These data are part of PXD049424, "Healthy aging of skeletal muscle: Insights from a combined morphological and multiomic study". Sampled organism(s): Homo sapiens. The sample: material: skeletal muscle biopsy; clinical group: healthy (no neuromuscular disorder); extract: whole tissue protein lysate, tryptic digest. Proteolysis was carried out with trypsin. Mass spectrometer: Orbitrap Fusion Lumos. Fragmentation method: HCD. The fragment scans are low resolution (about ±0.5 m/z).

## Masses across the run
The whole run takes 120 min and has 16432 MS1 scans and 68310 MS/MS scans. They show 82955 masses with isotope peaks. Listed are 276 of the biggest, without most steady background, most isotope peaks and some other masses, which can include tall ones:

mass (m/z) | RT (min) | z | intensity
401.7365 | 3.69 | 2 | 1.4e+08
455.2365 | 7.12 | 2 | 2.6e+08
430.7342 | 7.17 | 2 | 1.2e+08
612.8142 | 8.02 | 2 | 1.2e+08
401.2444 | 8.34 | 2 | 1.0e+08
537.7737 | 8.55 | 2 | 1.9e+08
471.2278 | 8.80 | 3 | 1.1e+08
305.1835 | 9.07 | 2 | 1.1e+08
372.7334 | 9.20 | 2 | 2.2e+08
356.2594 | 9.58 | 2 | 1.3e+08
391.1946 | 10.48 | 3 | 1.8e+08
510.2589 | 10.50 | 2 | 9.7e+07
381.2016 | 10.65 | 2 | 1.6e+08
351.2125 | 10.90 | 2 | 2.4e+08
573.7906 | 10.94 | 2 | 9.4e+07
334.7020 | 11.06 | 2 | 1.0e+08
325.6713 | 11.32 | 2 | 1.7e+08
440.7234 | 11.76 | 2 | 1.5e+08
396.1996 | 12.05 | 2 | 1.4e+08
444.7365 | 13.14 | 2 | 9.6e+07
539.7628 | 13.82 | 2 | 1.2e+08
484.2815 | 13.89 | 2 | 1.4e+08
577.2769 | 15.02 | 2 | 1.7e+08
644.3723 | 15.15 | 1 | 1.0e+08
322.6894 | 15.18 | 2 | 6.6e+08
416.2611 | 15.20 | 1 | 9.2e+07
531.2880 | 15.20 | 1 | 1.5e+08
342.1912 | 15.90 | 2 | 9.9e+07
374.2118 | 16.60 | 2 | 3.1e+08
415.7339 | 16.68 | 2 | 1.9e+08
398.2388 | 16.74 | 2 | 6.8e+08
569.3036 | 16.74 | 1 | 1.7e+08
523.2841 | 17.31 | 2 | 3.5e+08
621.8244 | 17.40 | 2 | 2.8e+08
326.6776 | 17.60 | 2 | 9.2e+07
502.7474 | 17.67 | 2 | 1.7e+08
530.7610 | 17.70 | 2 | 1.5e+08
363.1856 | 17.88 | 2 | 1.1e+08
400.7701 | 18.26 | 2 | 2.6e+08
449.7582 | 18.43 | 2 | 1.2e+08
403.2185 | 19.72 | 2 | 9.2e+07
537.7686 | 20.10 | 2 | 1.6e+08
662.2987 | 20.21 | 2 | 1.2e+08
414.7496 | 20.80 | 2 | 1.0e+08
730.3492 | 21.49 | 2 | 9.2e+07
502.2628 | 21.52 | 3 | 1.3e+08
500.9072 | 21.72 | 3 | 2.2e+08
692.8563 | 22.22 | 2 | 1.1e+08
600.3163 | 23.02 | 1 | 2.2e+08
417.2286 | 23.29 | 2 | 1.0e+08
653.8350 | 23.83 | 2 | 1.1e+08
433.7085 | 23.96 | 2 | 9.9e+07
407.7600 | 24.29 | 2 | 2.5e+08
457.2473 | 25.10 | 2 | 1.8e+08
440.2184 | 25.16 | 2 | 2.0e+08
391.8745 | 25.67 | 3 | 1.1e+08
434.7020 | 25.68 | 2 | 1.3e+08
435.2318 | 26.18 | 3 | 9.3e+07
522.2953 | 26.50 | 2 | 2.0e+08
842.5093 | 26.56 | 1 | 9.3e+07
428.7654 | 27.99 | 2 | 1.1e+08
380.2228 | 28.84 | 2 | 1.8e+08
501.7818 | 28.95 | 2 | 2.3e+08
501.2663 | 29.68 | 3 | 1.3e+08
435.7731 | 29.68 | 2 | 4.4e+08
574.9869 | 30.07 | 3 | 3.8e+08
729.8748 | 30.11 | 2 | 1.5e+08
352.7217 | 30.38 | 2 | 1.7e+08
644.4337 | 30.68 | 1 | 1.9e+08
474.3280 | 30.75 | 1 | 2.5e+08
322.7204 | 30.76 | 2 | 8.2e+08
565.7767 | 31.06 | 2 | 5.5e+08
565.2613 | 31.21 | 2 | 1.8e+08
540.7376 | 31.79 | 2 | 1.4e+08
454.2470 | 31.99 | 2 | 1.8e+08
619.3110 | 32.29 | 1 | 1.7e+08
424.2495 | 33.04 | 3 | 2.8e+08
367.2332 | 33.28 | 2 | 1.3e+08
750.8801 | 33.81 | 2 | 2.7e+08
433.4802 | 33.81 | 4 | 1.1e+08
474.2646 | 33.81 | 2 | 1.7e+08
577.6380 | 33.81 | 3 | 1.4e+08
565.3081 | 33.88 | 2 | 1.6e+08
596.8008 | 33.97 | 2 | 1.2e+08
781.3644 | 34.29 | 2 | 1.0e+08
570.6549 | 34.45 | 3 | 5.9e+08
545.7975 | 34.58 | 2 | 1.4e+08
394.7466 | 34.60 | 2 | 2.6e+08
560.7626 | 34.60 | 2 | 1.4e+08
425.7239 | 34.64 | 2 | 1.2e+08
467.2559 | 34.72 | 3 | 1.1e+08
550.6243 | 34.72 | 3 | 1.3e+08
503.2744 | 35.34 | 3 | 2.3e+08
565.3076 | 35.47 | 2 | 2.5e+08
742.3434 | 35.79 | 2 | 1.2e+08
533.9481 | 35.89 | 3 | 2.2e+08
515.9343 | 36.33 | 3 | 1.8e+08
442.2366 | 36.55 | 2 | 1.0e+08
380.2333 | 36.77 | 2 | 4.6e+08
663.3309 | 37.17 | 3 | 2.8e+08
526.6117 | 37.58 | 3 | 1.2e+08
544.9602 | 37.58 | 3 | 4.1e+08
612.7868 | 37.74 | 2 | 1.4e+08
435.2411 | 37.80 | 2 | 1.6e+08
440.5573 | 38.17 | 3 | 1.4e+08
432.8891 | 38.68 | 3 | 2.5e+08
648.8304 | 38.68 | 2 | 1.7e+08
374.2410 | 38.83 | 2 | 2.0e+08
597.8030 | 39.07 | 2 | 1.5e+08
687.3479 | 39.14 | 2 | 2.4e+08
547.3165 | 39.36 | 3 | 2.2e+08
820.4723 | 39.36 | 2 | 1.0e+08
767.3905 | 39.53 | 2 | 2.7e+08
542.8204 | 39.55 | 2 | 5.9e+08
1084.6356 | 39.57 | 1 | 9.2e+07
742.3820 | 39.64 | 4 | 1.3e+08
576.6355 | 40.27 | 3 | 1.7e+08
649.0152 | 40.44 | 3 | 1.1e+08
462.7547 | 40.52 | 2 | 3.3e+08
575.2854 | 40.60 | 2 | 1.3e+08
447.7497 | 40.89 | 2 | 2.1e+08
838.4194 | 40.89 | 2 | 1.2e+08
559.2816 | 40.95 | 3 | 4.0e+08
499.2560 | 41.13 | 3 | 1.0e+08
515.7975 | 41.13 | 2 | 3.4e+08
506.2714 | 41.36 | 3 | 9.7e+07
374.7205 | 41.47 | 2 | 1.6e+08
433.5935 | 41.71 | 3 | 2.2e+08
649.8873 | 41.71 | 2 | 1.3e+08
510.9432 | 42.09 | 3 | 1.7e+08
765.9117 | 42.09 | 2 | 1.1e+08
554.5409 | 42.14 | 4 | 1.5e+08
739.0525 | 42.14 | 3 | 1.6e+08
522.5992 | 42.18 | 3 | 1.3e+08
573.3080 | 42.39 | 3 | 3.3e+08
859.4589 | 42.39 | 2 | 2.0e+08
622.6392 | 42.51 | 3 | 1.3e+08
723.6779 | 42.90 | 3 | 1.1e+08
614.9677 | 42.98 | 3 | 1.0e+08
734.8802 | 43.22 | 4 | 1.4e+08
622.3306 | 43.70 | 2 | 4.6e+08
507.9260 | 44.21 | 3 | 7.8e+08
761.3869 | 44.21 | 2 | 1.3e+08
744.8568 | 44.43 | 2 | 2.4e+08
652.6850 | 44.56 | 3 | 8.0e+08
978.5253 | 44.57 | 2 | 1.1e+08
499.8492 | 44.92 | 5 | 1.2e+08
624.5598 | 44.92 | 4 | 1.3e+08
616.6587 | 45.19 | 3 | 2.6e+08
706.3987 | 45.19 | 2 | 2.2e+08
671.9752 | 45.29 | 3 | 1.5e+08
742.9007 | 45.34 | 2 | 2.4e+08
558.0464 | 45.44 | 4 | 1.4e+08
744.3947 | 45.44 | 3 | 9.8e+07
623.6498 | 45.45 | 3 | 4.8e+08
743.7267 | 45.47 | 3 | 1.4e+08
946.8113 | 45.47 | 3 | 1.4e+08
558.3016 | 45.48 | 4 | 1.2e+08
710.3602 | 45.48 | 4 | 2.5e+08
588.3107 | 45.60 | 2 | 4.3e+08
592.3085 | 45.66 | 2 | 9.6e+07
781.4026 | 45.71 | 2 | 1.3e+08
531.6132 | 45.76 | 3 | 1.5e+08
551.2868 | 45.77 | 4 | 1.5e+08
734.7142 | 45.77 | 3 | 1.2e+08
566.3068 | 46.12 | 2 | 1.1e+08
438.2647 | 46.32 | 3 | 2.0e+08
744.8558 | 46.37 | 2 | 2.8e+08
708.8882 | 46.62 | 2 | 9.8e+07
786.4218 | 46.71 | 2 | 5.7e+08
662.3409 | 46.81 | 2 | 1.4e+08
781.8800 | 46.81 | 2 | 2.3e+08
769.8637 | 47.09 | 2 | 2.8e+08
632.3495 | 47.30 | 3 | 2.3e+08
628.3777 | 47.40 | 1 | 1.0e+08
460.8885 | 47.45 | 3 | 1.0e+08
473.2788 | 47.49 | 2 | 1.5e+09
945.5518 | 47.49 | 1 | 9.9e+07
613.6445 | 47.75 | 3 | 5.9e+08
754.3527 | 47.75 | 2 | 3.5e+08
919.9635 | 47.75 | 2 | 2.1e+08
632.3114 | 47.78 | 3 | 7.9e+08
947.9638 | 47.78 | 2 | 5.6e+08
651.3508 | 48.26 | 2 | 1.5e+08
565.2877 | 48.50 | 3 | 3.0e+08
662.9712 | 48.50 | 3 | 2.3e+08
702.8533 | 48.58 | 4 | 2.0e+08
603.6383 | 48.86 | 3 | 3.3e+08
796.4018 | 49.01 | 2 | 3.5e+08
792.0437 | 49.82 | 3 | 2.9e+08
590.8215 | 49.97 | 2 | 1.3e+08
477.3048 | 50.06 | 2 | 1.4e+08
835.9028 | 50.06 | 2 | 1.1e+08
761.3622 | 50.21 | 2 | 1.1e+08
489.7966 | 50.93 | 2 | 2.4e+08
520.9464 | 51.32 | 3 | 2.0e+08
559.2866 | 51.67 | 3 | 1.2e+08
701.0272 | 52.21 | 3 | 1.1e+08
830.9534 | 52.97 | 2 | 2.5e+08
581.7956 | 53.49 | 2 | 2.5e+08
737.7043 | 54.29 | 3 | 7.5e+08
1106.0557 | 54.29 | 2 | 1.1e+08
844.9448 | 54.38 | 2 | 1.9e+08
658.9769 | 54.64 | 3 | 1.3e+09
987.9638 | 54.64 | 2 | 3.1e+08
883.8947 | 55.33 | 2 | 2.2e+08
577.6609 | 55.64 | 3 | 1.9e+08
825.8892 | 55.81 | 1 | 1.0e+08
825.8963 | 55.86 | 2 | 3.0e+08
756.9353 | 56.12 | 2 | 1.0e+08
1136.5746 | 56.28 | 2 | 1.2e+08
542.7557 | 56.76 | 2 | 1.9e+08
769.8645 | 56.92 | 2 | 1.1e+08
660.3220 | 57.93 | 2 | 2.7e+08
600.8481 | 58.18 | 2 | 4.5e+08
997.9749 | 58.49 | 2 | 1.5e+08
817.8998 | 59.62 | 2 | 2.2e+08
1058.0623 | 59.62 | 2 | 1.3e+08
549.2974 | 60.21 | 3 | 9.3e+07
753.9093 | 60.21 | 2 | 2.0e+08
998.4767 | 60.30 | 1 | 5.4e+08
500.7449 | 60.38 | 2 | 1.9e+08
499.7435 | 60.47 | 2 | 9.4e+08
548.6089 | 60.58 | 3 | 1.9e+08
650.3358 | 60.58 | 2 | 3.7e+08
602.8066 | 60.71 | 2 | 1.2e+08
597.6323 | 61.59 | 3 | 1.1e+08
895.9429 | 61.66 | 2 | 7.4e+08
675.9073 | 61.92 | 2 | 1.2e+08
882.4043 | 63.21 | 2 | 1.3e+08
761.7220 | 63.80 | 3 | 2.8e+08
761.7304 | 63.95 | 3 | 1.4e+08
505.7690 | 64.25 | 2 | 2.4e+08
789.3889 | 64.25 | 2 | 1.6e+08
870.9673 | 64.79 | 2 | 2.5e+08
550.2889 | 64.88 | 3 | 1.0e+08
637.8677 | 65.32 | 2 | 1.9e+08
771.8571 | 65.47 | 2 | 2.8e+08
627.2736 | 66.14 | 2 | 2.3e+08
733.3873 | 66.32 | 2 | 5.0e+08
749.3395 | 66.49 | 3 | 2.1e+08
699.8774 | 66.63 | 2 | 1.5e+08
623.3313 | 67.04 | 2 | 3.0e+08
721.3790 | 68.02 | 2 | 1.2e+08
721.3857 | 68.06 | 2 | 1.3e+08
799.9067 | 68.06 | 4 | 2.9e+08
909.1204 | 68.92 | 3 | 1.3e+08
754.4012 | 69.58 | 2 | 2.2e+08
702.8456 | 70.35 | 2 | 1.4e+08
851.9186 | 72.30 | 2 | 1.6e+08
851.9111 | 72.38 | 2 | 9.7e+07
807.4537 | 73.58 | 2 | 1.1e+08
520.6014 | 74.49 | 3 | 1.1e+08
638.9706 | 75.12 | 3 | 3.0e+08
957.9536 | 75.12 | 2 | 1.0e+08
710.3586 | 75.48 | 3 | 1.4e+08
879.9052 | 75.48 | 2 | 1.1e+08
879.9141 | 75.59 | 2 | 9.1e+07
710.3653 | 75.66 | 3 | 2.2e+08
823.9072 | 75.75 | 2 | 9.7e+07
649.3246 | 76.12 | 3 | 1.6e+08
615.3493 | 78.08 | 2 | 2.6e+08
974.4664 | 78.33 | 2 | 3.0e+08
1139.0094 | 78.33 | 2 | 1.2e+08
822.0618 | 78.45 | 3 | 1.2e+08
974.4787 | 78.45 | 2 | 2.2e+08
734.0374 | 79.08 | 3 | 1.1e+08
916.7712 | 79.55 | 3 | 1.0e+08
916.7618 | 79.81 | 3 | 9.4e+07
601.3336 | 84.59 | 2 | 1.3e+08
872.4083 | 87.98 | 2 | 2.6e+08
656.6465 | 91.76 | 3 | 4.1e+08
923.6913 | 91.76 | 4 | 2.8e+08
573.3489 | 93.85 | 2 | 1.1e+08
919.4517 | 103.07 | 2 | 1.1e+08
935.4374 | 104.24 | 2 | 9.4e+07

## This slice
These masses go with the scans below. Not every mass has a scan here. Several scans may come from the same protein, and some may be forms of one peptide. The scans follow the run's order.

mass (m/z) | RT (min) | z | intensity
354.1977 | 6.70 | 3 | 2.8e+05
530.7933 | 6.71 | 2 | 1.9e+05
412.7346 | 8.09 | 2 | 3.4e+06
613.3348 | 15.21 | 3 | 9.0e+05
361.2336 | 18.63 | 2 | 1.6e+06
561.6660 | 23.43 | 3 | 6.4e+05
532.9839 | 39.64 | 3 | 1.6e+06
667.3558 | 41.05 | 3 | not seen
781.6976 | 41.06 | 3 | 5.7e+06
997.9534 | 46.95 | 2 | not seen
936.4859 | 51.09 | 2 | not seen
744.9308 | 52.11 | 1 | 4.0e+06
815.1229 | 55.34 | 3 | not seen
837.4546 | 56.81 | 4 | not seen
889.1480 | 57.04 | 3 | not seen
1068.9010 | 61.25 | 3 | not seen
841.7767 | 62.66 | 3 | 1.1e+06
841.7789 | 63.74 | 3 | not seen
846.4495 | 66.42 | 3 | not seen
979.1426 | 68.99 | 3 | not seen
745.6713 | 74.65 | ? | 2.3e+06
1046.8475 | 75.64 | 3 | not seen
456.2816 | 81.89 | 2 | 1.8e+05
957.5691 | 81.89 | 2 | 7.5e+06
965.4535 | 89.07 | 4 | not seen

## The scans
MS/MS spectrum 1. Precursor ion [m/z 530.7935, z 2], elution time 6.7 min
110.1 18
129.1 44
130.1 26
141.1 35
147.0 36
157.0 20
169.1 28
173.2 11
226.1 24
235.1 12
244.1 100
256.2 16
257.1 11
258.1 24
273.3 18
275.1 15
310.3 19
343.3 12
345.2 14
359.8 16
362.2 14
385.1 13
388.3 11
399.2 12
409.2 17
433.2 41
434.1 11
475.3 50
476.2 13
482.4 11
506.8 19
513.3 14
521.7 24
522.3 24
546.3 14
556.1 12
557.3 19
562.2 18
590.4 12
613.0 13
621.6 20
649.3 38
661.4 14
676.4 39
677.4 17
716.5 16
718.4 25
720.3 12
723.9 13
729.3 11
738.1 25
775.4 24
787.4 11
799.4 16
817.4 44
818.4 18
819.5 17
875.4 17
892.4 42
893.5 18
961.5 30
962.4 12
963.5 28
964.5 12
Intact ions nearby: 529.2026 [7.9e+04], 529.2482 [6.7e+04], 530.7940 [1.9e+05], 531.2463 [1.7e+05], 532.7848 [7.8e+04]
Best candidate: PASEPHVVPK
Confidence in the match: 0.99
Peak annotations:
110.1: imm(H)
129.1: y1-H2O
141.1: a2
147.0: y1
169.1: b2
226.1: y2-H2O
244.1: y2
256.2: b3
343.3: y3
385.1: b4
482.4: y9²⁺
521.7: precursor-H2O²⁺
676.4: y6
677.4: y6 13C
718.4: b7
787.4: y7-H2O
799.4: b8-H2O
817.4: b8
818.4: b8 13C
892.4: y8
893.5: y8 13C
963.5: y9
964.5: y9 13C

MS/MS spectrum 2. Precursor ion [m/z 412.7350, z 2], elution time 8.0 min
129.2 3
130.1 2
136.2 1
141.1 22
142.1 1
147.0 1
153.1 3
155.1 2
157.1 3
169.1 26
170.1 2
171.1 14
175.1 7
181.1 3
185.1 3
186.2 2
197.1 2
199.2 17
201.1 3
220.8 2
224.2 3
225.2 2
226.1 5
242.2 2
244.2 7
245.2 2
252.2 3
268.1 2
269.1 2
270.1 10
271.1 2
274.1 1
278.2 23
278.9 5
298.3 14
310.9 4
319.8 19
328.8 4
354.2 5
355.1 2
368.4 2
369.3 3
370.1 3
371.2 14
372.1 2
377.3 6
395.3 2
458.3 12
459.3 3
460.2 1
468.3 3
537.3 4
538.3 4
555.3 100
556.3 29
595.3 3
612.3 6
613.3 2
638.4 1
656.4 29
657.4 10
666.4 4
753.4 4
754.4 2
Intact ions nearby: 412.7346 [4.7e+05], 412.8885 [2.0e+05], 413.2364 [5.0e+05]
Best candidate: APTPSPVR
Confidence in the match: 0.98
Peak annotations:
141.1: a2
157.1: y1-H2O
169.1: b2
175.1: y1
252.2: b3-H2O
270.1: b3
274.1: y2
278.2: y5²⁺
319.8: y6-H2O²⁺
354.2: y3-NH3
371.2: y3
372.1: y3 13C
377.3: y7²⁺
458.3: y4
459.3: y4 13C
537.3: y5-H2O
555.3: y5
556.3: y5 13C
656.4: y6
657.4: y6 13C
753.4: y7
754.4: y7 13C

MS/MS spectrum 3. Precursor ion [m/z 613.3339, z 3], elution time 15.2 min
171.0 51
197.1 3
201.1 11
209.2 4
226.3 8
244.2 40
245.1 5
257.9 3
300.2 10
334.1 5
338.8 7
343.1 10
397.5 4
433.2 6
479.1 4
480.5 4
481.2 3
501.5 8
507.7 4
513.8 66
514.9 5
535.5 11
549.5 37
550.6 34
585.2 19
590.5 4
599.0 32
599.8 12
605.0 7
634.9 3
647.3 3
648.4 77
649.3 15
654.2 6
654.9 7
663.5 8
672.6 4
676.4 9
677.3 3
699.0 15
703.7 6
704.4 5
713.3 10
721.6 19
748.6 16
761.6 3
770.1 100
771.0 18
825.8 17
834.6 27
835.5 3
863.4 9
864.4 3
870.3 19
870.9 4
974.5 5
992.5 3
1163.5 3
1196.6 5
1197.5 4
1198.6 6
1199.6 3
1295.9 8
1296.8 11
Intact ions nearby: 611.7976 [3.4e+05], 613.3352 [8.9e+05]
Compared with scan 1, the neutral mass is about 777.41 Da heavier. The peaks in common include that scan's y2, y3 and y6.
Best candidate: VAEPPQRPASEPHVVPK
Confidence in the match: 0.99
Peak annotations:
171.0: b2
244.2: y2
300.2: b3
338.8: y6²⁺
343.1: y3
513.8: y14³⁺
676.4: y6
677.3: y6 13C
699.0: b13²⁺
721.6: y13²⁺
748.6: b14²⁺
770.1: y14²⁺
825.8: y15-H2O²⁺ or y15-NH3²⁺
834.6: y15²⁺
870.3: y16²⁺
1198.6: y11-H2O
1199.6: y11-H2O 13C

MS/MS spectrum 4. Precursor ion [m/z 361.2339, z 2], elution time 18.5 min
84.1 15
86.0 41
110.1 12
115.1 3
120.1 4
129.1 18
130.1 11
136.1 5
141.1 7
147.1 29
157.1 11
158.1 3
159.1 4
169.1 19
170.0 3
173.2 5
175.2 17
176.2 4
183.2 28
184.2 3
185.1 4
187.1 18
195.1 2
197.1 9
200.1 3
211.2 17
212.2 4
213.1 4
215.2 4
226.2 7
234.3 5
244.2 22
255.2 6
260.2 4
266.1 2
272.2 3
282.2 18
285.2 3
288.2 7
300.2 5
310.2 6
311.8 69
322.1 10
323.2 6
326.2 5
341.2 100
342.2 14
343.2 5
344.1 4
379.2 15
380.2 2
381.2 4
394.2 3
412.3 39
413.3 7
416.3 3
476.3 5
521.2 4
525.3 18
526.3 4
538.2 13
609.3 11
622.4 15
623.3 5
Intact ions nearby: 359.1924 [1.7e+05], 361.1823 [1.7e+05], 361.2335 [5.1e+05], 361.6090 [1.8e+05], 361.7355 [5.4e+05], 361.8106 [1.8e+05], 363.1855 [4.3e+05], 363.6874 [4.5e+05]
Best candidate: VPLAPPK
Confidence in the match: 0.99
Peak annotations:
86.0: imm(L/I)
129.1: y1-H2O
147.1: y1
169.1: a2
197.1: b2
226.2: y2-H2O
244.2: y2
282.2: a3
310.2: b3
311.8: y6²⁺
341.2: y3
381.2: b4
412.3: y4
413.3: y4 13C
525.3: y5
526.3: y5 13C
622.4: y6
623.3: y6 13C

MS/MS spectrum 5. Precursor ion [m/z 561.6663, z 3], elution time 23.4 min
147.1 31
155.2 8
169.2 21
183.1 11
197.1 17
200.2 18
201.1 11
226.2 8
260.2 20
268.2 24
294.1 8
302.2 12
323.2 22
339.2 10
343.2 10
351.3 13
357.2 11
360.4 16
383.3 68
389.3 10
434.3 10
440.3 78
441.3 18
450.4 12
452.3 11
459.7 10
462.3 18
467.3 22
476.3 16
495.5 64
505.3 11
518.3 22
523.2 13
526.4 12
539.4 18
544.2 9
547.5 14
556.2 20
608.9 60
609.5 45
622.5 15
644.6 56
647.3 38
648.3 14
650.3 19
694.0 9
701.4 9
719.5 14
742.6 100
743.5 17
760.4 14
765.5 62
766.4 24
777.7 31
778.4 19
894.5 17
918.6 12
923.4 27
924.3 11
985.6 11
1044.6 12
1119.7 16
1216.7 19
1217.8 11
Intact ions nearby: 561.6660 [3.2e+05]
Best candidate: KAPVAPPKEPEVPPVK
Confidence in the match: 0.99
Peak annotations:
147.1: y1
183.1: b2-NH3
200.2: b2
343.2: y3
383.3: y7²⁺
440.3: y4
441.3: y4 13C
459.7: b9²⁺
467.3: b5
495.5: y14³⁺
539.4: y5
608.9: y11²⁺
622.5: b12²⁺
644.6: y12²⁺
694.0: y13²⁺
719.5: b14²⁺
742.6: y14²⁺
765.5: y7
766.4: y7 13C
777.7: y15²⁺
894.5: y8
918.6: b9
1119.7: y10
1216.7: y11
1217.8: y11 13C

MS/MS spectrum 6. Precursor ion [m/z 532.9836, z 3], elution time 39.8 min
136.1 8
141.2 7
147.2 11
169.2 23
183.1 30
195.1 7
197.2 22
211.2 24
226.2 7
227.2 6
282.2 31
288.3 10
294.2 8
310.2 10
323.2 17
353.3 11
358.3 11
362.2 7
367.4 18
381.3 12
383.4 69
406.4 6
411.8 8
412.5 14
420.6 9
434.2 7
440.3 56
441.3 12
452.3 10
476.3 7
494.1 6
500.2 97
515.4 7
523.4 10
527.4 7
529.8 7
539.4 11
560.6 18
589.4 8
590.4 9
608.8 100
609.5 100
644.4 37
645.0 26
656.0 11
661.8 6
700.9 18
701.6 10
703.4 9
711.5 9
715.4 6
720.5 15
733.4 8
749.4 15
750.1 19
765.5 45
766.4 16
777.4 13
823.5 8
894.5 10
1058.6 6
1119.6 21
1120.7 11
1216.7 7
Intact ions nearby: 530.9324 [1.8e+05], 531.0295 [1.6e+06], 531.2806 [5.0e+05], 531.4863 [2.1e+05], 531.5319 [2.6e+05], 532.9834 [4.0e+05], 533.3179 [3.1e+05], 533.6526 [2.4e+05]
Against scan 4, the neutral mass is about 875.48 Da heavier. Shared peaks include that scan's b2, b3, b4 and y1. Shifted by that mass, divided by the ion's charge: that scan's y2 to 1119.6 (y10 here), y3 to 1216.7 (y11 here), y6²⁺ to 749.4 (y14²⁺ here).
Best candidate: VPLAPPKEPEVPPVK
Confidence in the match: 0.99
Peak annotations:
147.2: y1
169.2: a2
197.2: b2
282.2: a3
288.3: b6²⁺
310.2: b3
353.3: a4
381.3: b4
383.4: y7²⁺
406.4: y11³⁺
440.3: y4
441.3: y4 13C
500.2: y14³⁺
529.8: b10²⁺
539.4: y5
560.6: y10²⁺
608.8: y11²⁺
644.4: y12²⁺
700.9: y13²⁺
703.4: b7
749.4: y14²⁺
765.5: y7
766.4: y7 13C
894.5: y8
1058.6: b10
1119.6: y10
1120.7: y10 13C
1216.7: y11

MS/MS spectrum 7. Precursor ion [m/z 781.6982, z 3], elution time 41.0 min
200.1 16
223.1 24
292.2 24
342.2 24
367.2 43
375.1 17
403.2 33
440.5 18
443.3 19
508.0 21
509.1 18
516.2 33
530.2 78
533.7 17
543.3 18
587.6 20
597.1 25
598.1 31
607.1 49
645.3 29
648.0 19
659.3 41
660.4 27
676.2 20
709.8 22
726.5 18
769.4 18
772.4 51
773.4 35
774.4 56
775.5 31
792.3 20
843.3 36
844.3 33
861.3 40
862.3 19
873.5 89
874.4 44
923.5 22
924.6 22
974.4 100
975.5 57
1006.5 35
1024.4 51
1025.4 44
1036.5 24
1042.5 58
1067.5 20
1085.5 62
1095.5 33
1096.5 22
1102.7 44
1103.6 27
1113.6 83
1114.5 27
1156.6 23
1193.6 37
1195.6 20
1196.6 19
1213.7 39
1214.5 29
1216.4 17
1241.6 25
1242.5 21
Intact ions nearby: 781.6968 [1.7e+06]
Best candidate: EPGHLEESYAQQTTLEYGYK
Confidence in the match: 0.99
Peak annotations:
292.2: y2-H2O
367.2: y3
403.2: b4-H2O
440.5: b8²⁺
530.2: y4
645.3: b6-H2O
659.3: y5
772.4: y6
792.3: b7
843.3: b15²⁺
873.5: y7
874.4: y7 13C
974.4: y8
975.5: y8 13C
1042.5: b9
1102.7: y9
1103.6: y9 13C
1113.6: b10
1114.5: b10 13C
1241.6: b11
1242.5: b11 13C

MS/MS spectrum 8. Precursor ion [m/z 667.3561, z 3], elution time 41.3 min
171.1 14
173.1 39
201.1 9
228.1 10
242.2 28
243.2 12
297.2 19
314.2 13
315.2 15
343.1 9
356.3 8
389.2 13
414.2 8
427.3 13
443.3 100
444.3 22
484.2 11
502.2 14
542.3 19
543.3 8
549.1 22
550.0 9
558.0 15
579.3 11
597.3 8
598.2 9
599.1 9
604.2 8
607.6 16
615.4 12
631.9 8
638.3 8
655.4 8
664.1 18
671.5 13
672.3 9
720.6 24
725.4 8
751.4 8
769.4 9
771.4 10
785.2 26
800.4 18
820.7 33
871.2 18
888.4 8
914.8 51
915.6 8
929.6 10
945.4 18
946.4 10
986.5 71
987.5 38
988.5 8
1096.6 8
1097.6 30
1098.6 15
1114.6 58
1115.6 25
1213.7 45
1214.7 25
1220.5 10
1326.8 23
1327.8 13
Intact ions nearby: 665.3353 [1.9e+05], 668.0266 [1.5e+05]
Best candidate: ATSTAELLVQGEEEVPAKK
Confidence in the match: 0.99
Peak annotations:
173.1: b2
242.2: b3-H2O
414.2: b5-H2O
443.3: y4
444.3: y4 13C
542.3: y5
558.0: y10²⁺
607.6: y11²⁺
664.1: y12²⁺
671.5: y6
720.6: y13²⁺
769.4: b8-H2O
785.2: y14²⁺
800.4: y7
820.7: y15²⁺
871.2: y16²⁺
914.8: y17²⁺
929.6: y8
986.5: y9
987.5: y9 13C
1096.6: y10-H2O
1097.6: y10-NH3
1098.6: y10-NH3 13C
1114.6: y10
1115.6: y10 13C
1213.7: y11
1214.7: y11 13C
1326.8: y12
1327.8: y12 13C

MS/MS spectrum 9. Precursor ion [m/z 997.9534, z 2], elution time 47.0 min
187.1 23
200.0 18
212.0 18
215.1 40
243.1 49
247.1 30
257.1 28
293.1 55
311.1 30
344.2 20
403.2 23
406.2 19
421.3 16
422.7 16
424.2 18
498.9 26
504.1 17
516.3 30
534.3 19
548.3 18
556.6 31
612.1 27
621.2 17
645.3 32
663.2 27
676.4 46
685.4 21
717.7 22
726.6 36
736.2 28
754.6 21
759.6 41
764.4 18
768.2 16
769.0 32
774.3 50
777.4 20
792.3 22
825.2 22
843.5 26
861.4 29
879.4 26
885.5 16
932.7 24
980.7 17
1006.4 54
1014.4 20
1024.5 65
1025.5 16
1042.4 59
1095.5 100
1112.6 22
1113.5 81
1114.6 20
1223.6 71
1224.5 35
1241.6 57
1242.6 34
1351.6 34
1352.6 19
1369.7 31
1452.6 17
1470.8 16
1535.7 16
Against scan 7, this peptide measures about 348.18 Da lighter. Recurring here: scan 7's b7, b9, b10 and b11. Shifted by that mass: scan 7's y5 to 311.1 (y2 here), y6 to 424.2 (y3 here), y9 to 754.6 (y6 here).
Best candidate: EPGHLEESYAQQTTLEY
Confidence in the match: 0.99
Peak annotations:
311.1: y2
403.2: b4-H2O
406.2: y3-H2O
421.3: b4
424.2: y3
516.3: b5-H2O
534.3: b5
645.3: b6-H2O
663.2: b6
685.4: b12²⁺
754.6: y6
764.4: a7
774.3: b7-H2O
792.3: b7
861.4: b8-H2O
879.4: b8
1024.5: b9-H2O
1025.5: b9-H2O 13C
1042.4: b9
1095.5: b10-H2O
1113.5: b10
1114.6: b10 13C
1223.6: b11-H2O
1224.5: b11-H2O 13C
1241.6: b11
1242.6: b11 13C
1351.6: b12-H2O
1369.7: b12
1452.6: b13-H2O
1470.8: b13

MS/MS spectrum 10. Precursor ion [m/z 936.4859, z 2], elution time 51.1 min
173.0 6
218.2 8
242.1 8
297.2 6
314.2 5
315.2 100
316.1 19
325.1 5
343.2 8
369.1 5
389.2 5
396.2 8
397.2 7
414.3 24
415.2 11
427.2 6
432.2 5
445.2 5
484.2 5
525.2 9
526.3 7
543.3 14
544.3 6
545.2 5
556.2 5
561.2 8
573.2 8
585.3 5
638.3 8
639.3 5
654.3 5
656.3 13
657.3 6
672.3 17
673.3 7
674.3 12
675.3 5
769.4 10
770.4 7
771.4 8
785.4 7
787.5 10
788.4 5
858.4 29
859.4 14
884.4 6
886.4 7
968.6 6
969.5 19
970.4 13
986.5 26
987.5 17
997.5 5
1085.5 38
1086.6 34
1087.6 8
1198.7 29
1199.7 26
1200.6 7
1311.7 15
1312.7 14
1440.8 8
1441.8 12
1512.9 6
Against scan 8, this peptide measures about 128.09 Da lighter. Shared peaks include scan 8's b2. Shifted by that mass: scan 8's y4 to 315.2 (y3 here), y5 to 414.3 (y4 here), y6 to 543.3 (y5 here), y7 to 672.3 (y6 here), y9 to 858.4 (y8 here).
Best candidate: ATSTAELLVQGEEEVPAK
Confidence in the match: 0.99
Peak annotations:
173.0: b2
218.2: y2
242.1: b3-H2O
297.2: y3-H2O
315.2: y3
343.2: b4-H2O
396.2: y4-H2O
414.3: y4
432.2: b5
525.2: y5-H2O
543.3: y5
544.3: y5 13C
561.2: b6
654.3: y6-H2O
656.3: b7-H2O
672.3: y6
673.3: y6 13C
674.3: b7
675.3: b7 13C
769.4: b8-H2O
770.4: b8-H2O 13C
787.5: b8
788.4: b8 13C
858.4: y8
859.4: y8 13C
886.4: b9
968.6: y9-H2O
969.5: y9-NH3
970.4: y9-NH3 13C
986.5: y9
987.5: y9 13C
997.5: b10-NH3
1085.5: y10
1198.7: y11
1199.7: y11 13C
1200.6: b12
1311.7: y12
1312.7: y12 13C
1440.8: y13

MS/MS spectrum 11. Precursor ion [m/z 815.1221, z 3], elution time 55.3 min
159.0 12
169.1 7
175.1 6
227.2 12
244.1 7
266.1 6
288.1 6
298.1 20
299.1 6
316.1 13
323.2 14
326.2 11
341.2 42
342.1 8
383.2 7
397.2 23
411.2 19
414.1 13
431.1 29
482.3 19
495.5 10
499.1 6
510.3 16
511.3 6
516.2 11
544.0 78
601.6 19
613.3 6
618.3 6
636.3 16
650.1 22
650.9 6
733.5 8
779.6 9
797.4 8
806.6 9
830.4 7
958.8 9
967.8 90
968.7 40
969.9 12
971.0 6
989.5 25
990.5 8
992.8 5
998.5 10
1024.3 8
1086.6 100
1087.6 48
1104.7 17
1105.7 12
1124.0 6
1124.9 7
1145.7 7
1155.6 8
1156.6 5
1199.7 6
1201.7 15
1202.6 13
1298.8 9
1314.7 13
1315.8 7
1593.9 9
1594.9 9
Best candidate: VPEAIPPKPESPPPEVPEVLPPK
Confidence in the match: 0.99
Peak annotations:
169.1: a2
227.2: y2-NH3
244.1: y2
298.1: a3
323.2: y3-H2O
326.2: b3
341.2: y3
397.2: b4
482.3: a5
510.3: b5
511.3: b5 13C
601.6: y11²⁺
650.1: y12²⁺
779.6: y7
797.4: y15-H2O²⁺
806.6: y15²⁺
958.8: y18-H2O²⁺
967.8: y18²⁺
989.5: y9-H2O
990.5: y9-H2O 13C
1024.3: y19²⁺
1086.6: y10-H2O
1087.6: y10-H2O 13C
1104.7: y10
1105.7: y10 13C
1124.0: y21²⁺
1145.7: b11
1201.7: y11
1202.6: y11 13C
1298.8: y12
1593.9: y15-H2O
1594.9: y15-H2O 13C

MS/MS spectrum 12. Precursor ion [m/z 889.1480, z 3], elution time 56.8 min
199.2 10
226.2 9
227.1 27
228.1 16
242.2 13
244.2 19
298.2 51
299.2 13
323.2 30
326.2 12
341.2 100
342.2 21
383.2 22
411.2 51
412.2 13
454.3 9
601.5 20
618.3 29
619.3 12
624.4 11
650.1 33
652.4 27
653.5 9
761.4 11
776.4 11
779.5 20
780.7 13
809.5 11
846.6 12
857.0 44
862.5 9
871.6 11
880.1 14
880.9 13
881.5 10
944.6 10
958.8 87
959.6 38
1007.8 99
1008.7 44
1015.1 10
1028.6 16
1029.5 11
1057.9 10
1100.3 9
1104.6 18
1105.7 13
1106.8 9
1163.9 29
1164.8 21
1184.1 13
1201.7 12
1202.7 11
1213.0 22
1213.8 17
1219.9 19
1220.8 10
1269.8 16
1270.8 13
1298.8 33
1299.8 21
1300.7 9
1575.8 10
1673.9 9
Best candidate: KLPEAIPPKPES[Phospho]PPPEVPEVLPPK
Confidence in the match: 0.85
Peak annotations:
227.1: y2-NH3
242.2: b2
244.2: y2
323.2: y3-H2O
341.2: y3
454.3: y4
624.4: a6
650.1: y12²⁺
652.4: b6
653.5: b6 13C
761.4: y7-H2O
779.5: y7
780.7: y7 13C
846.6: y15²⁺ or b8
958.8: y18-H3PO4²⁺ or y17²⁺
1007.8: y18²⁺
1015.1: y19-H3PO4²⁺
1057.9: b20-H3PO4²⁺
1104.6: y10
1105.7: y10 13C
1163.9: y22-H3PO4²⁺ or y21²⁺
1201.7: y11
1202.7: y11 13C
1213.0: y22²⁺
1298.8: y12
1299.8: y12 13C
1673.9: y15-H2O

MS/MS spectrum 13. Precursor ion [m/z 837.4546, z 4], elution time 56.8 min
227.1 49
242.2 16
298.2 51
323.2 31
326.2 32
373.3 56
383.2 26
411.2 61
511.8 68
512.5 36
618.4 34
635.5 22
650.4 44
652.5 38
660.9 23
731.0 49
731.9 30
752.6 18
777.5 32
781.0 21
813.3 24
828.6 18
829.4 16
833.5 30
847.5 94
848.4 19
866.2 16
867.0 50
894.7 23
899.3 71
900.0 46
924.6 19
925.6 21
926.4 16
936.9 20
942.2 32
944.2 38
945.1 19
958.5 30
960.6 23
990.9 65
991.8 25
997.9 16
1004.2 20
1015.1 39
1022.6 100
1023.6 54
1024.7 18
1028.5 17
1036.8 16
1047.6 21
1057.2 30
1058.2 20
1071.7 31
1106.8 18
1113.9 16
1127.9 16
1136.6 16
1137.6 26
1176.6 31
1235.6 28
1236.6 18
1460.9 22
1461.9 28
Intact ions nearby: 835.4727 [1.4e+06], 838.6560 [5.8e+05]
Relative to scan 12, this peptide measures about 681.37 Da heavier. The peaks in common include scan 12's b2 and b6. Shifted by that mass, divided by the ion's charge: scan 12's y2 to 925.6 (y8 here), y3 to 1022.6 (y9 here), y7 to 1460.9 (y13 here), y12²⁺ to 990.9 (y18²⁺ here).
Best candidate: KLPEAIPPKPES[Phospho]PPPEVPEVLPPKEVVPEK
Confidence in the match: 0.85
Peak annotations:
242.2: b2
373.3: y3
635.5: b12-H3PO4²⁺ or b6-NH3
652.5: b6
660.9: y18³⁺
731.0: y13²⁺
813.3: precursor-H3PO4⁴⁺
828.6: y7
867.0: y23³⁺
894.7: b16²⁺
899.3: y24³⁺
925.6: y8
926.4: y8 13C
942.2: y17²⁺
944.2: b17²⁺
960.6: y26³⁺
990.9: y18²⁺
1022.6: y9
1023.6: y9 13C
1057.2: b19²⁺
1071.7: b10
1106.8: b20²⁺
1460.9: y13

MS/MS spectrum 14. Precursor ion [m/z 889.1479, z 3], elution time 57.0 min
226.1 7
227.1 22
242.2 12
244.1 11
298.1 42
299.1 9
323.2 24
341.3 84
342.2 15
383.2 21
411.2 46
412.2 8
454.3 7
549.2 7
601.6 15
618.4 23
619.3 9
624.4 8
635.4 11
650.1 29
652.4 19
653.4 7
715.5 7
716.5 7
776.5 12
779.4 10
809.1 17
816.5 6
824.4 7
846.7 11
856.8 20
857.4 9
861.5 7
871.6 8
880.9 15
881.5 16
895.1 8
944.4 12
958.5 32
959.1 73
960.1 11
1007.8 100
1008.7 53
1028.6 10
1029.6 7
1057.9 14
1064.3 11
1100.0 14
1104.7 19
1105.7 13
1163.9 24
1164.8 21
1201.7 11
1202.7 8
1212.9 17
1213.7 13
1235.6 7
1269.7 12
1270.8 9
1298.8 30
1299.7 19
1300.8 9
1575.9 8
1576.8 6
Same precursor as scan 12 and at about the same time. Shared peaks include scan 12's y4, y7, y10, y11, y12, y12²⁺, y18²⁺ and y22²⁺.
Best candidate: KLPEAIPPKPES[Phospho]PPPEVPEVLPPK
Confidence in the match: 0.90
Peak annotations:
226.1: y2-H2O
242.2: b2
244.1: y2
323.2: y3-H2O
341.3: y3
454.3: y4
624.4: a6
635.4: b12-H3PO4²⁺ or b6-NH3
650.1: y12²⁺
652.4: b6
653.4: b6 13C
779.4: y7
809.1: y22³⁺
856.8: precursor-H3PO4³⁺
895.1: b17-H3PO4²⁺
944.4: b17²⁺
959.1: y17²⁺
1007.8: y18²⁺
1057.9: b20-H3PO4²⁺
1064.3: y19²⁺
1100.0: y20²⁺
1104.7: y10
1105.7: y10 13C
1163.9: y22-H3PO4²⁺ or y21²⁺
1201.7: y11
1202.7: y11 13C
1212.9: y22²⁺
1298.8: y12
1299.7: y12 13C

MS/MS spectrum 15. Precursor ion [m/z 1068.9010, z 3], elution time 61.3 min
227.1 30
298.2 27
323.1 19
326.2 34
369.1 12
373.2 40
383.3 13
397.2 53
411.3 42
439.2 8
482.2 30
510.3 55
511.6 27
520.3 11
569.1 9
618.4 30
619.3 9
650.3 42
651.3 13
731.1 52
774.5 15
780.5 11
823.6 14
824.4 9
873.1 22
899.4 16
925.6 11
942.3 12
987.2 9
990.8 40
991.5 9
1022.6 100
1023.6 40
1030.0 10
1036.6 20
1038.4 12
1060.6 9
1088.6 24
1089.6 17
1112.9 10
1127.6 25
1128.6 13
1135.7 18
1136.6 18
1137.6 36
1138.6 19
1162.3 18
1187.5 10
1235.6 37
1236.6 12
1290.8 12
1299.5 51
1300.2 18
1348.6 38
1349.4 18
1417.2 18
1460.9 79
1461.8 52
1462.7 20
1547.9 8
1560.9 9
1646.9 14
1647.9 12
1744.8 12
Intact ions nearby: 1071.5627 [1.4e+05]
Against scan 11, this peptide measures about 761.34 Da heavier. Recurring here: that scan's b3, b4 and b5. Moved by the same mass, divided by the ion's charge: scan 11's y15²⁺ to 1187.5 (y21²⁺ here), y18²⁺ to 1348.6 (y24²⁺ here).
Best candidate: VPEAIPPKPES[Phospho]PPPEVPEVLPPKEVVPEK
Confidence in the match: 0.90
Peak annotations:
298.2: a3
326.2: b3
373.2: y3
397.2: b4
482.2: a5
510.3: b5
731.1: y13²⁺
774.5: b15-H3PO4²⁺
780.5: y14²⁺
823.6: b15²⁺
873.1: b16²⁺
899.4: y24³⁺
925.6: y8
942.3: y17²⁺
990.8: y18²⁺
1022.6: y9
1023.6: y9 13C
1036.6: precursor-H3PO4³⁺
1127.6: b11-H3PO4
1128.6: b11-H3PO4 13C
1135.7: y10
1187.5: y21²⁺
1290.8: y23-H2O²⁺
1299.5: y23²⁺
1348.6: y24²⁺
1417.2: b26²⁺
1460.9: y13
1461.8: y13 13C
1547.9: b15-H3PO4
1646.9: b16-H3PO4
1647.9: b16-H3PO4 13C
1744.8: b16

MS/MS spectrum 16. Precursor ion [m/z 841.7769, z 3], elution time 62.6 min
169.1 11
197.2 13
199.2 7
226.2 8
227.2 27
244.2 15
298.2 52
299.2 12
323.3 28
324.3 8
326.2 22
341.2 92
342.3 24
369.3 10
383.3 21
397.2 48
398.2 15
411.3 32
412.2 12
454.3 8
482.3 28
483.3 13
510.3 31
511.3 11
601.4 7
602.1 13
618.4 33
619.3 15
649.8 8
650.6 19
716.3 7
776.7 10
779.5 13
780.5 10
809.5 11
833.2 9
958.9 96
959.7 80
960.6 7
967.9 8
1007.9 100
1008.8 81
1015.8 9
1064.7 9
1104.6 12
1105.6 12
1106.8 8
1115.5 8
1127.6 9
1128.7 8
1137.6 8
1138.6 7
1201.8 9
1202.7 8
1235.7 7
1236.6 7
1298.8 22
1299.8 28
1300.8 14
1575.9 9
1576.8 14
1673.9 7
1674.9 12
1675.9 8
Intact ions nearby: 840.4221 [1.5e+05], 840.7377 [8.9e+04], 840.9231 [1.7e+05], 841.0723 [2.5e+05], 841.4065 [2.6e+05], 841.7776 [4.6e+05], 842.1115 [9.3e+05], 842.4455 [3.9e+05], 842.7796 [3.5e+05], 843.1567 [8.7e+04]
Compared with scan 11, the neutral mass is about 79.96 Da heavier. Recurring here: scan 11's y2, y3, y7, y10, y11, y11²⁺, y12 and y12²⁺. Shifted by that mass, divided by the ion's charge: that scan's y18²⁺ to 1007.9.
Best candidate: VPEAIPPKPES[Phospho]PPPEVPEVLPPK
Confidence in the match: 0.85
Peak annotations:
169.1: a2
197.2: b2
199.2: b4²⁺
226.2: y2-H2O
227.2: y2-NH3
244.2: y2
298.2: a3
323.3: y3-H2O
326.2: b3
341.2: y3
369.3: a4
397.2: b4
398.2: b4 13C
454.3: y4
482.3: a5
510.3: b5
511.3: b5 13C
601.4: y11²⁺
649.8: y12²⁺
776.7: y21³⁺
779.5: y7
809.5: precursor-H3PO4³⁺
958.9: y17²⁺ or y18-H3PO4²⁺
1007.9: y18²⁺
1104.6: y10
1115.5: y21-H3PO4²⁺
1127.6: b11-H3PO4
1201.8: y11
1202.7: y11 13C
1298.8: y12
1673.9: y15-H2O
1674.9: y15-NH3
1675.9: y15-NH3 13C

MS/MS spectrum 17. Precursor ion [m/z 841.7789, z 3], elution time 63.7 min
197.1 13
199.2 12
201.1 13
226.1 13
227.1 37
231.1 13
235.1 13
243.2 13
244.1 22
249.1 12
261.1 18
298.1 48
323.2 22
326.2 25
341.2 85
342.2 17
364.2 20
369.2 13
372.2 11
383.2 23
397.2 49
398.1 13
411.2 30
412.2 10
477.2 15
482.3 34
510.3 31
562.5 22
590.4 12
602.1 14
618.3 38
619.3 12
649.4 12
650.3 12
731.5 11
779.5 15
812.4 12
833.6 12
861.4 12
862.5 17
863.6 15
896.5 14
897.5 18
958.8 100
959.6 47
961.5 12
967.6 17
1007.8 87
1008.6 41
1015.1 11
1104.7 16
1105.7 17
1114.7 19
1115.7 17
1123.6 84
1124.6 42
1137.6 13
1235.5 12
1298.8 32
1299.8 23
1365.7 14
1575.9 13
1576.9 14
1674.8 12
Same precursor as scan 16. Shared peaks include that scan's b4²⁺, b5, y2, y3, y7, y10, y12 and y18²⁺.
Best candidate: VPEAIPPKPES[Phospho]PPPEVPEVLPPK
Confidence in the match: 0.95
Peak annotations:
197.1: b2
199.2: b4²⁺
226.1: y2-H2O
227.1: y2-NH3
244.1: y2
298.1: a3
323.2: y3-H2O
326.2: b3
341.2: y3
397.2: b4
398.1: b4 13C
482.3: a5
510.3: b5
650.3: y12²⁺
779.5: y7
958.8: y18-H3PO4²⁺ or y17²⁺
1007.8: y18²⁺
1015.1: y19-H3PO4²⁺
1104.7: y10
1298.8: y12
1299.8: y12 13C
1674.8: y15-NH3

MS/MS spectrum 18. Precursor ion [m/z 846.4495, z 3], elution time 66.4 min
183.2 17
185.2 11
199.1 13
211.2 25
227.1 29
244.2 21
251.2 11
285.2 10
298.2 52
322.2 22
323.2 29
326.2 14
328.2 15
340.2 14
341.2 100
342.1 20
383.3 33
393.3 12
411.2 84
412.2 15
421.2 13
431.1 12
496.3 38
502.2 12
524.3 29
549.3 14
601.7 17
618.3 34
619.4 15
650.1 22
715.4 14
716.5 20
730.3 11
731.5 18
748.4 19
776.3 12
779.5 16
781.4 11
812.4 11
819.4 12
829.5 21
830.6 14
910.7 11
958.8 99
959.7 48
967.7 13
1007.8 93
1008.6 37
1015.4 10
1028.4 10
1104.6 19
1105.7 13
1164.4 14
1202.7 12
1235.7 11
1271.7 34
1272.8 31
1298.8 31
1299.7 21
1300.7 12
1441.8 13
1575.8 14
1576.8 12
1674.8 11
Relative to scan 14, this peptide measures about 128.10 Da lighter. Shared peaks include that scan's y2, y3, y7, y10, y12, y12²⁺ and y18²⁺. Moved by the same mass: that scan's b6 to 524.3 (b5 here).
Best candidate: LPEAIPPKPES[Phospho]PPPEVPEVLPPK
Confidence in the match: 0.95
Peak annotations:
183.2: a2
211.2: b2
227.1: y2-NH3
244.2: y2
322.2: b3-H2O
323.2: y3-H2O
340.2: b3
341.2: y3
383.3: a4
393.3: b4-H2O
411.2: b4
412.2: b4 13C
496.3: a5
524.3: b5
650.1: y12²⁺
779.5: y7
781.4: b15-H3PO4²⁺
829.5: b8-NH3
910.7: y16²⁺
958.8: y18-H3PO4²⁺ or y17²⁺
1007.8: y18²⁺
1015.4: y19-H3PO4²⁺
1104.6: y10
1105.7: y10 13C
1164.4: y21²⁺
1298.8: y12
1299.7: y12 13C
1674.8: y15-NH3

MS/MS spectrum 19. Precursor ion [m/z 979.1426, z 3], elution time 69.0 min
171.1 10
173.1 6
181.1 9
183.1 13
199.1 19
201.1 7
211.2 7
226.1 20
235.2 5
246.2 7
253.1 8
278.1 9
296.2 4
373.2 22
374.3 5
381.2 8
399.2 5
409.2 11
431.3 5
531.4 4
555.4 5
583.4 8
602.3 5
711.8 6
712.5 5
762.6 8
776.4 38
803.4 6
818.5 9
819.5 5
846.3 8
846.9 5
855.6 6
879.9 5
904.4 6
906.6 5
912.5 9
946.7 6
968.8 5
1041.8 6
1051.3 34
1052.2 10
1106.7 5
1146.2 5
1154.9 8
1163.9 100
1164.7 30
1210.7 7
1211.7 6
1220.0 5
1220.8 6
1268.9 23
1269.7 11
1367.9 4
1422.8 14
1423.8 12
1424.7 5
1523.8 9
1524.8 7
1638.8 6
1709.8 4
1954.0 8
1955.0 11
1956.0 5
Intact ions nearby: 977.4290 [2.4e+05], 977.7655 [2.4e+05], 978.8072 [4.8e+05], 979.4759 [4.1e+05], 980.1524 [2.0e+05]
Best candidate: AEPTPLPQ[Deamidated]FPFADTPDTYKSEAGVEVK
Confidence in the match: 0.75
Also possible: AEPTPLPQFPFADTPDTYKSEAGVEVK selected as M+1 (0.15)
Peak annotations for the leading candidate:
173.1: a2
183.1: b2-H2O
201.1: b2
246.2: y2
381.2: b4-H2O
399.2: b4
531.4: y5
555.4: y10²⁺
602.3: y6
711.8: y13²⁺
762.6: y14²⁺
776.4: y21³⁺
818.5: y8
819.5: y8 13C
855.6: y16²⁺
912.5: y25³⁺
946.7: y9
1051.3: y19²⁺
1106.7: y20-H2O²⁺
1163.9: y21²⁺
1210.7: y11
1211.7: y11 13C
1220.8: y22²⁺
1268.9: y23²⁺
1422.8: y13
1423.8: y13 13C
1523.8: y14
1524.8: y14 13C
1638.8: y15
1709.8: y16
1954.0: y18
1955.0: y18 13C

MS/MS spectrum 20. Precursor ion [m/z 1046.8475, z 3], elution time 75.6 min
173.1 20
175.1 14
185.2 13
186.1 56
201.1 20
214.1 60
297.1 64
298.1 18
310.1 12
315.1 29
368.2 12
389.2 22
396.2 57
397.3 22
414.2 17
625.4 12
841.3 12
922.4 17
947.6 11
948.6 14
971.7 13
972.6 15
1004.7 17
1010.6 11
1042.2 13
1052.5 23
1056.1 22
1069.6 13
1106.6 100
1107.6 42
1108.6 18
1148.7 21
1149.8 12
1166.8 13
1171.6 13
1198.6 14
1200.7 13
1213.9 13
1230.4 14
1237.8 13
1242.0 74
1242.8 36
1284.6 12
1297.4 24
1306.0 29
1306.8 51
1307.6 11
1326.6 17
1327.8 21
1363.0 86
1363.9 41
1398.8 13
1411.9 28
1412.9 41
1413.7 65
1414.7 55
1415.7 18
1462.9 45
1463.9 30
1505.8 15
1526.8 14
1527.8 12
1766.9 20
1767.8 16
Best candidate: NVTVIEGESVTLECHISGYPSPTVTWYR selected as M+1
Confidence in the match: 0.90
Peak annotations:
175.1: y1
186.1: a2
214.1: b2
297.1: b3-H2O
315.1: b3
396.2: b4-H2O
414.2: b4
625.4: y4
922.4: y7
948.6: y16²⁺
1010.6: b10-H2O
1106.6: y9
1107.6: y9 13C
1148.7: y20²⁺
1198.6: b23-H2O²⁺
1242.0: y22²⁺
1297.4: y23-H2O²⁺
1306.0: y23²⁺
1326.6: y11
1363.0: y24²⁺
1413.7: y12
1414.7: y12 13C
1462.9: y26²⁺
1526.8: y13
1527.8: y13 13C
1766.9: y15
1767.8: y15 13C

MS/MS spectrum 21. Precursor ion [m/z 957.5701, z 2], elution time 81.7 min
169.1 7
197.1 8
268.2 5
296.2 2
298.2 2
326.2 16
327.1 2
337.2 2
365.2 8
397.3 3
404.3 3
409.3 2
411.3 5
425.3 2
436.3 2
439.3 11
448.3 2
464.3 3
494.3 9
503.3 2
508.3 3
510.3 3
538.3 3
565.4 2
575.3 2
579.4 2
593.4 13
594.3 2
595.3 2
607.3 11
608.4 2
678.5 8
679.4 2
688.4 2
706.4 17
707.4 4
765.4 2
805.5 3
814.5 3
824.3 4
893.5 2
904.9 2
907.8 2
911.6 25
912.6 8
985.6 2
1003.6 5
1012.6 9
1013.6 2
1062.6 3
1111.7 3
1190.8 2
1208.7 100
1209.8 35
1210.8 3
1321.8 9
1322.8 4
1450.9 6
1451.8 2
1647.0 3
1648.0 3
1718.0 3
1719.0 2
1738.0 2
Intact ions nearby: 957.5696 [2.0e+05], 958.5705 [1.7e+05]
Best candidate: VPAPVEIPVTPPTLVSGLK
Confidence in the match: 0.99
Peak annotations:
169.1: a2
197.1: b2
268.2: b3
365.2: b4
404.3: y4
464.3: b5
503.3: y5
565.4: a6
575.3: b6-H2O
593.4: b6
594.3: b6 13C
678.5: a7
688.4: b7-H2O
706.4: b7
707.4: b7 13C
814.5: y8
824.3: y16²⁺
893.5: y9-H2O
911.6: y9
912.6: y9 13C
985.6: b10-H2O
1003.6: b10
1012.6: y10
1013.6: y10 13C
1111.7: y11
1190.8: y12-H2O
1208.7: y12
1209.8: y12 13C
1321.8: y13
1322.8: y13 13C
1450.9: y14
1451.8: y14 13C
1647.0: y16
1648.0: y16 13C
1718.0: y17
1719.0: y17 13C

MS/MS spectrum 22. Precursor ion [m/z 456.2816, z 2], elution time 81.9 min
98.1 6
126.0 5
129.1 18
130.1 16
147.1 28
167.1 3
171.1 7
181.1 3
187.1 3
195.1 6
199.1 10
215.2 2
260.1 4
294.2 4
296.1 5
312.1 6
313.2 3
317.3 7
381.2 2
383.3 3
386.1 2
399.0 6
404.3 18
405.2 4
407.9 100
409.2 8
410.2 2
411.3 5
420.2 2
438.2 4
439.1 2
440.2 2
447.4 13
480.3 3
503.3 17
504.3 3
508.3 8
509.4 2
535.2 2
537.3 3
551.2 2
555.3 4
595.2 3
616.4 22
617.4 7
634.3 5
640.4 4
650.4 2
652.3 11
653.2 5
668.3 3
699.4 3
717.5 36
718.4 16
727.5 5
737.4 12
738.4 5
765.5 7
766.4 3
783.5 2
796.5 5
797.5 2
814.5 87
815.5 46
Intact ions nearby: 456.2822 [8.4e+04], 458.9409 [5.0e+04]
Compared with scan 21, this peptide measures about 1002.58 Da lighter. The two peak together, so the shorter may have broken off the longer in the ion source. The peaks in common include scan 21's y4, y5 and y8.
Best candidate: PPTLVSGLK
Confidence in the match: 0.99
Peak annotations:
129.1: y1-H2O
147.1: y1
167.1: a2
195.1: b2
260.1: y2
296.1: b3
317.3: y3
381.2: a4
404.3: y4
405.2: y4 13C
407.9: y8²⁺
409.2: b4
410.2: b4 13C
447.4: precursor-H2O²⁺
503.3: y5
504.3: y5 13C
508.3: b5
509.4: b5 13C
616.4: y6
617.4: y6 13C
634.3: b7-H2O
652.3: b7
653.2: b7 13C
699.4: y7-H2O
717.5: y7
718.4: y7 13C
737.4: a8
765.5: b8
766.4: b8 13C
796.5: y8-H2O
814.5: y8
815.5: y8 13C

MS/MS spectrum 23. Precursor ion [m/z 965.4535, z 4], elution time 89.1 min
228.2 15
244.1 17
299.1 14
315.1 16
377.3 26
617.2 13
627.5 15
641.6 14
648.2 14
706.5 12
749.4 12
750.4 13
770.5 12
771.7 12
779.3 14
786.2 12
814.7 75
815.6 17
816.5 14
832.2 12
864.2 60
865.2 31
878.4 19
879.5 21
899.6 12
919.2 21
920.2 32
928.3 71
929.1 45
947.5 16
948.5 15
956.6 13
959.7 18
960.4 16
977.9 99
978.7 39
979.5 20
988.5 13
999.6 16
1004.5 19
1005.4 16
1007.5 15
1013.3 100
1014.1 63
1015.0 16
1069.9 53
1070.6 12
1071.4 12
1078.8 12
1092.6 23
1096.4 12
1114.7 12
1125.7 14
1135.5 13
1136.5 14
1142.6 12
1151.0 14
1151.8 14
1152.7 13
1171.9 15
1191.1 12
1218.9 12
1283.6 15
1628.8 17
Best candidate: FTCSAVNEAGTVSTSCYLAVQVSEEFEKETTAVTEK
Confidence in the match: 0.90
Peak annotations:
377.3: y3
648.2: y6
706.5: y12²⁺
749.4: y7
814.7: y14²⁺
864.2: y15²⁺
878.4: y8
928.3: y16²⁺
977.9: y17²⁺
988.5: y9-H2O
1013.3: y18²⁺
1069.9: y19²⁺
1135.5: y10
1151.0: y20²⁺ or b23-H2O²⁺

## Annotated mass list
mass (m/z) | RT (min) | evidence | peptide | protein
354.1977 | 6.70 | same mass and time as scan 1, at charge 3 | PASEPHVVPK | TTN
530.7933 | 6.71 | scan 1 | PASEPHVVPK | TTN
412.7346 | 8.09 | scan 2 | APTPSPVR | TTN
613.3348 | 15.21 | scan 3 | VAEPPQRPASEPHVVPK | TTN
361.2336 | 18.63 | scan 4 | VPLAPPK | a variant or close relative of TTN
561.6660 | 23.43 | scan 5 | KAPVAPPKEPEVPPVK | a variant or close relative of TTN
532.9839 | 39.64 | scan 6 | VPLAPPKEPEVPPVK | a variant or close relative of TTN
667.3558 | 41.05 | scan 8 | ATSTAELLVQGEEEVPAKK | TTN
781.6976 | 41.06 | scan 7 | EPGHLEESYAQQTTLEYGYK | TTN
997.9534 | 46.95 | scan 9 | EPGHLEESYAQQTTLEY | TTN
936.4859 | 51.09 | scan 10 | ATSTAELLVQGEEEVPAK | TTN
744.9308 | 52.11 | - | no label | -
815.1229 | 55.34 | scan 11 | VPEAIPPKPESPPPEVPEVLPPK | a variant or close relative of TTN
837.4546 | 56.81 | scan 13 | KLPEAIPPKPES[Phospho]PPPEVPEVLPPKEVVPEK | a variant or close relative of TTN
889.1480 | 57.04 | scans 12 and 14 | KLPEAIPPKPES[Phospho]PPPEVPEVLPPK | a variant or close relative of TTN
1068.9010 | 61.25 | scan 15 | VPEAIPPKPES[Phospho]PPPEVPEVLPPKEVVPEK | a variant or close relative of TTN
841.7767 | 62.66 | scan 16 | VPEAIPPKPES[Phospho]PPPEVPEVLPPK | a variant or close relative of TTN
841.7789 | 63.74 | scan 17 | VPEAIPPKPES[Phospho]PPPEVPEVLPPK | a variant or close relative of TTN
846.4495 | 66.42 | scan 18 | LPEAIPPKPES[Phospho]PPPEVPEVLPPK | a variant or close relative of TTN
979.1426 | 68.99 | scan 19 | AEPTPLPQ[Deamidated]FPFADTPDTYKSEAGVEVK (uncertain) | TTN
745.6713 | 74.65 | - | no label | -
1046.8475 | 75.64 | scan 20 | NVTVIEGESVTLECHISGYPSPTVTWYR selected as M+1 | TTN
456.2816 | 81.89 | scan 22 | PPTLVSGLK | TTN
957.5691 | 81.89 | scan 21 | VPAPVEIPVTPPTLVSGLK | TTN
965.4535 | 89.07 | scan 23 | FTCSAVNEAGTVSTSCYLAVQVSEEFEKETTAVTEK | TTN

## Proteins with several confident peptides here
- Scans 1, 2, 3, 4, 5, 6, 7, 8, 9, 10, 11, 12, 13, 14, 15, 16, 17, 18, 19, 20, 21, 22 and 23: 20 peptides of Titin (TTN, Q8WZ42) or of its close relatives.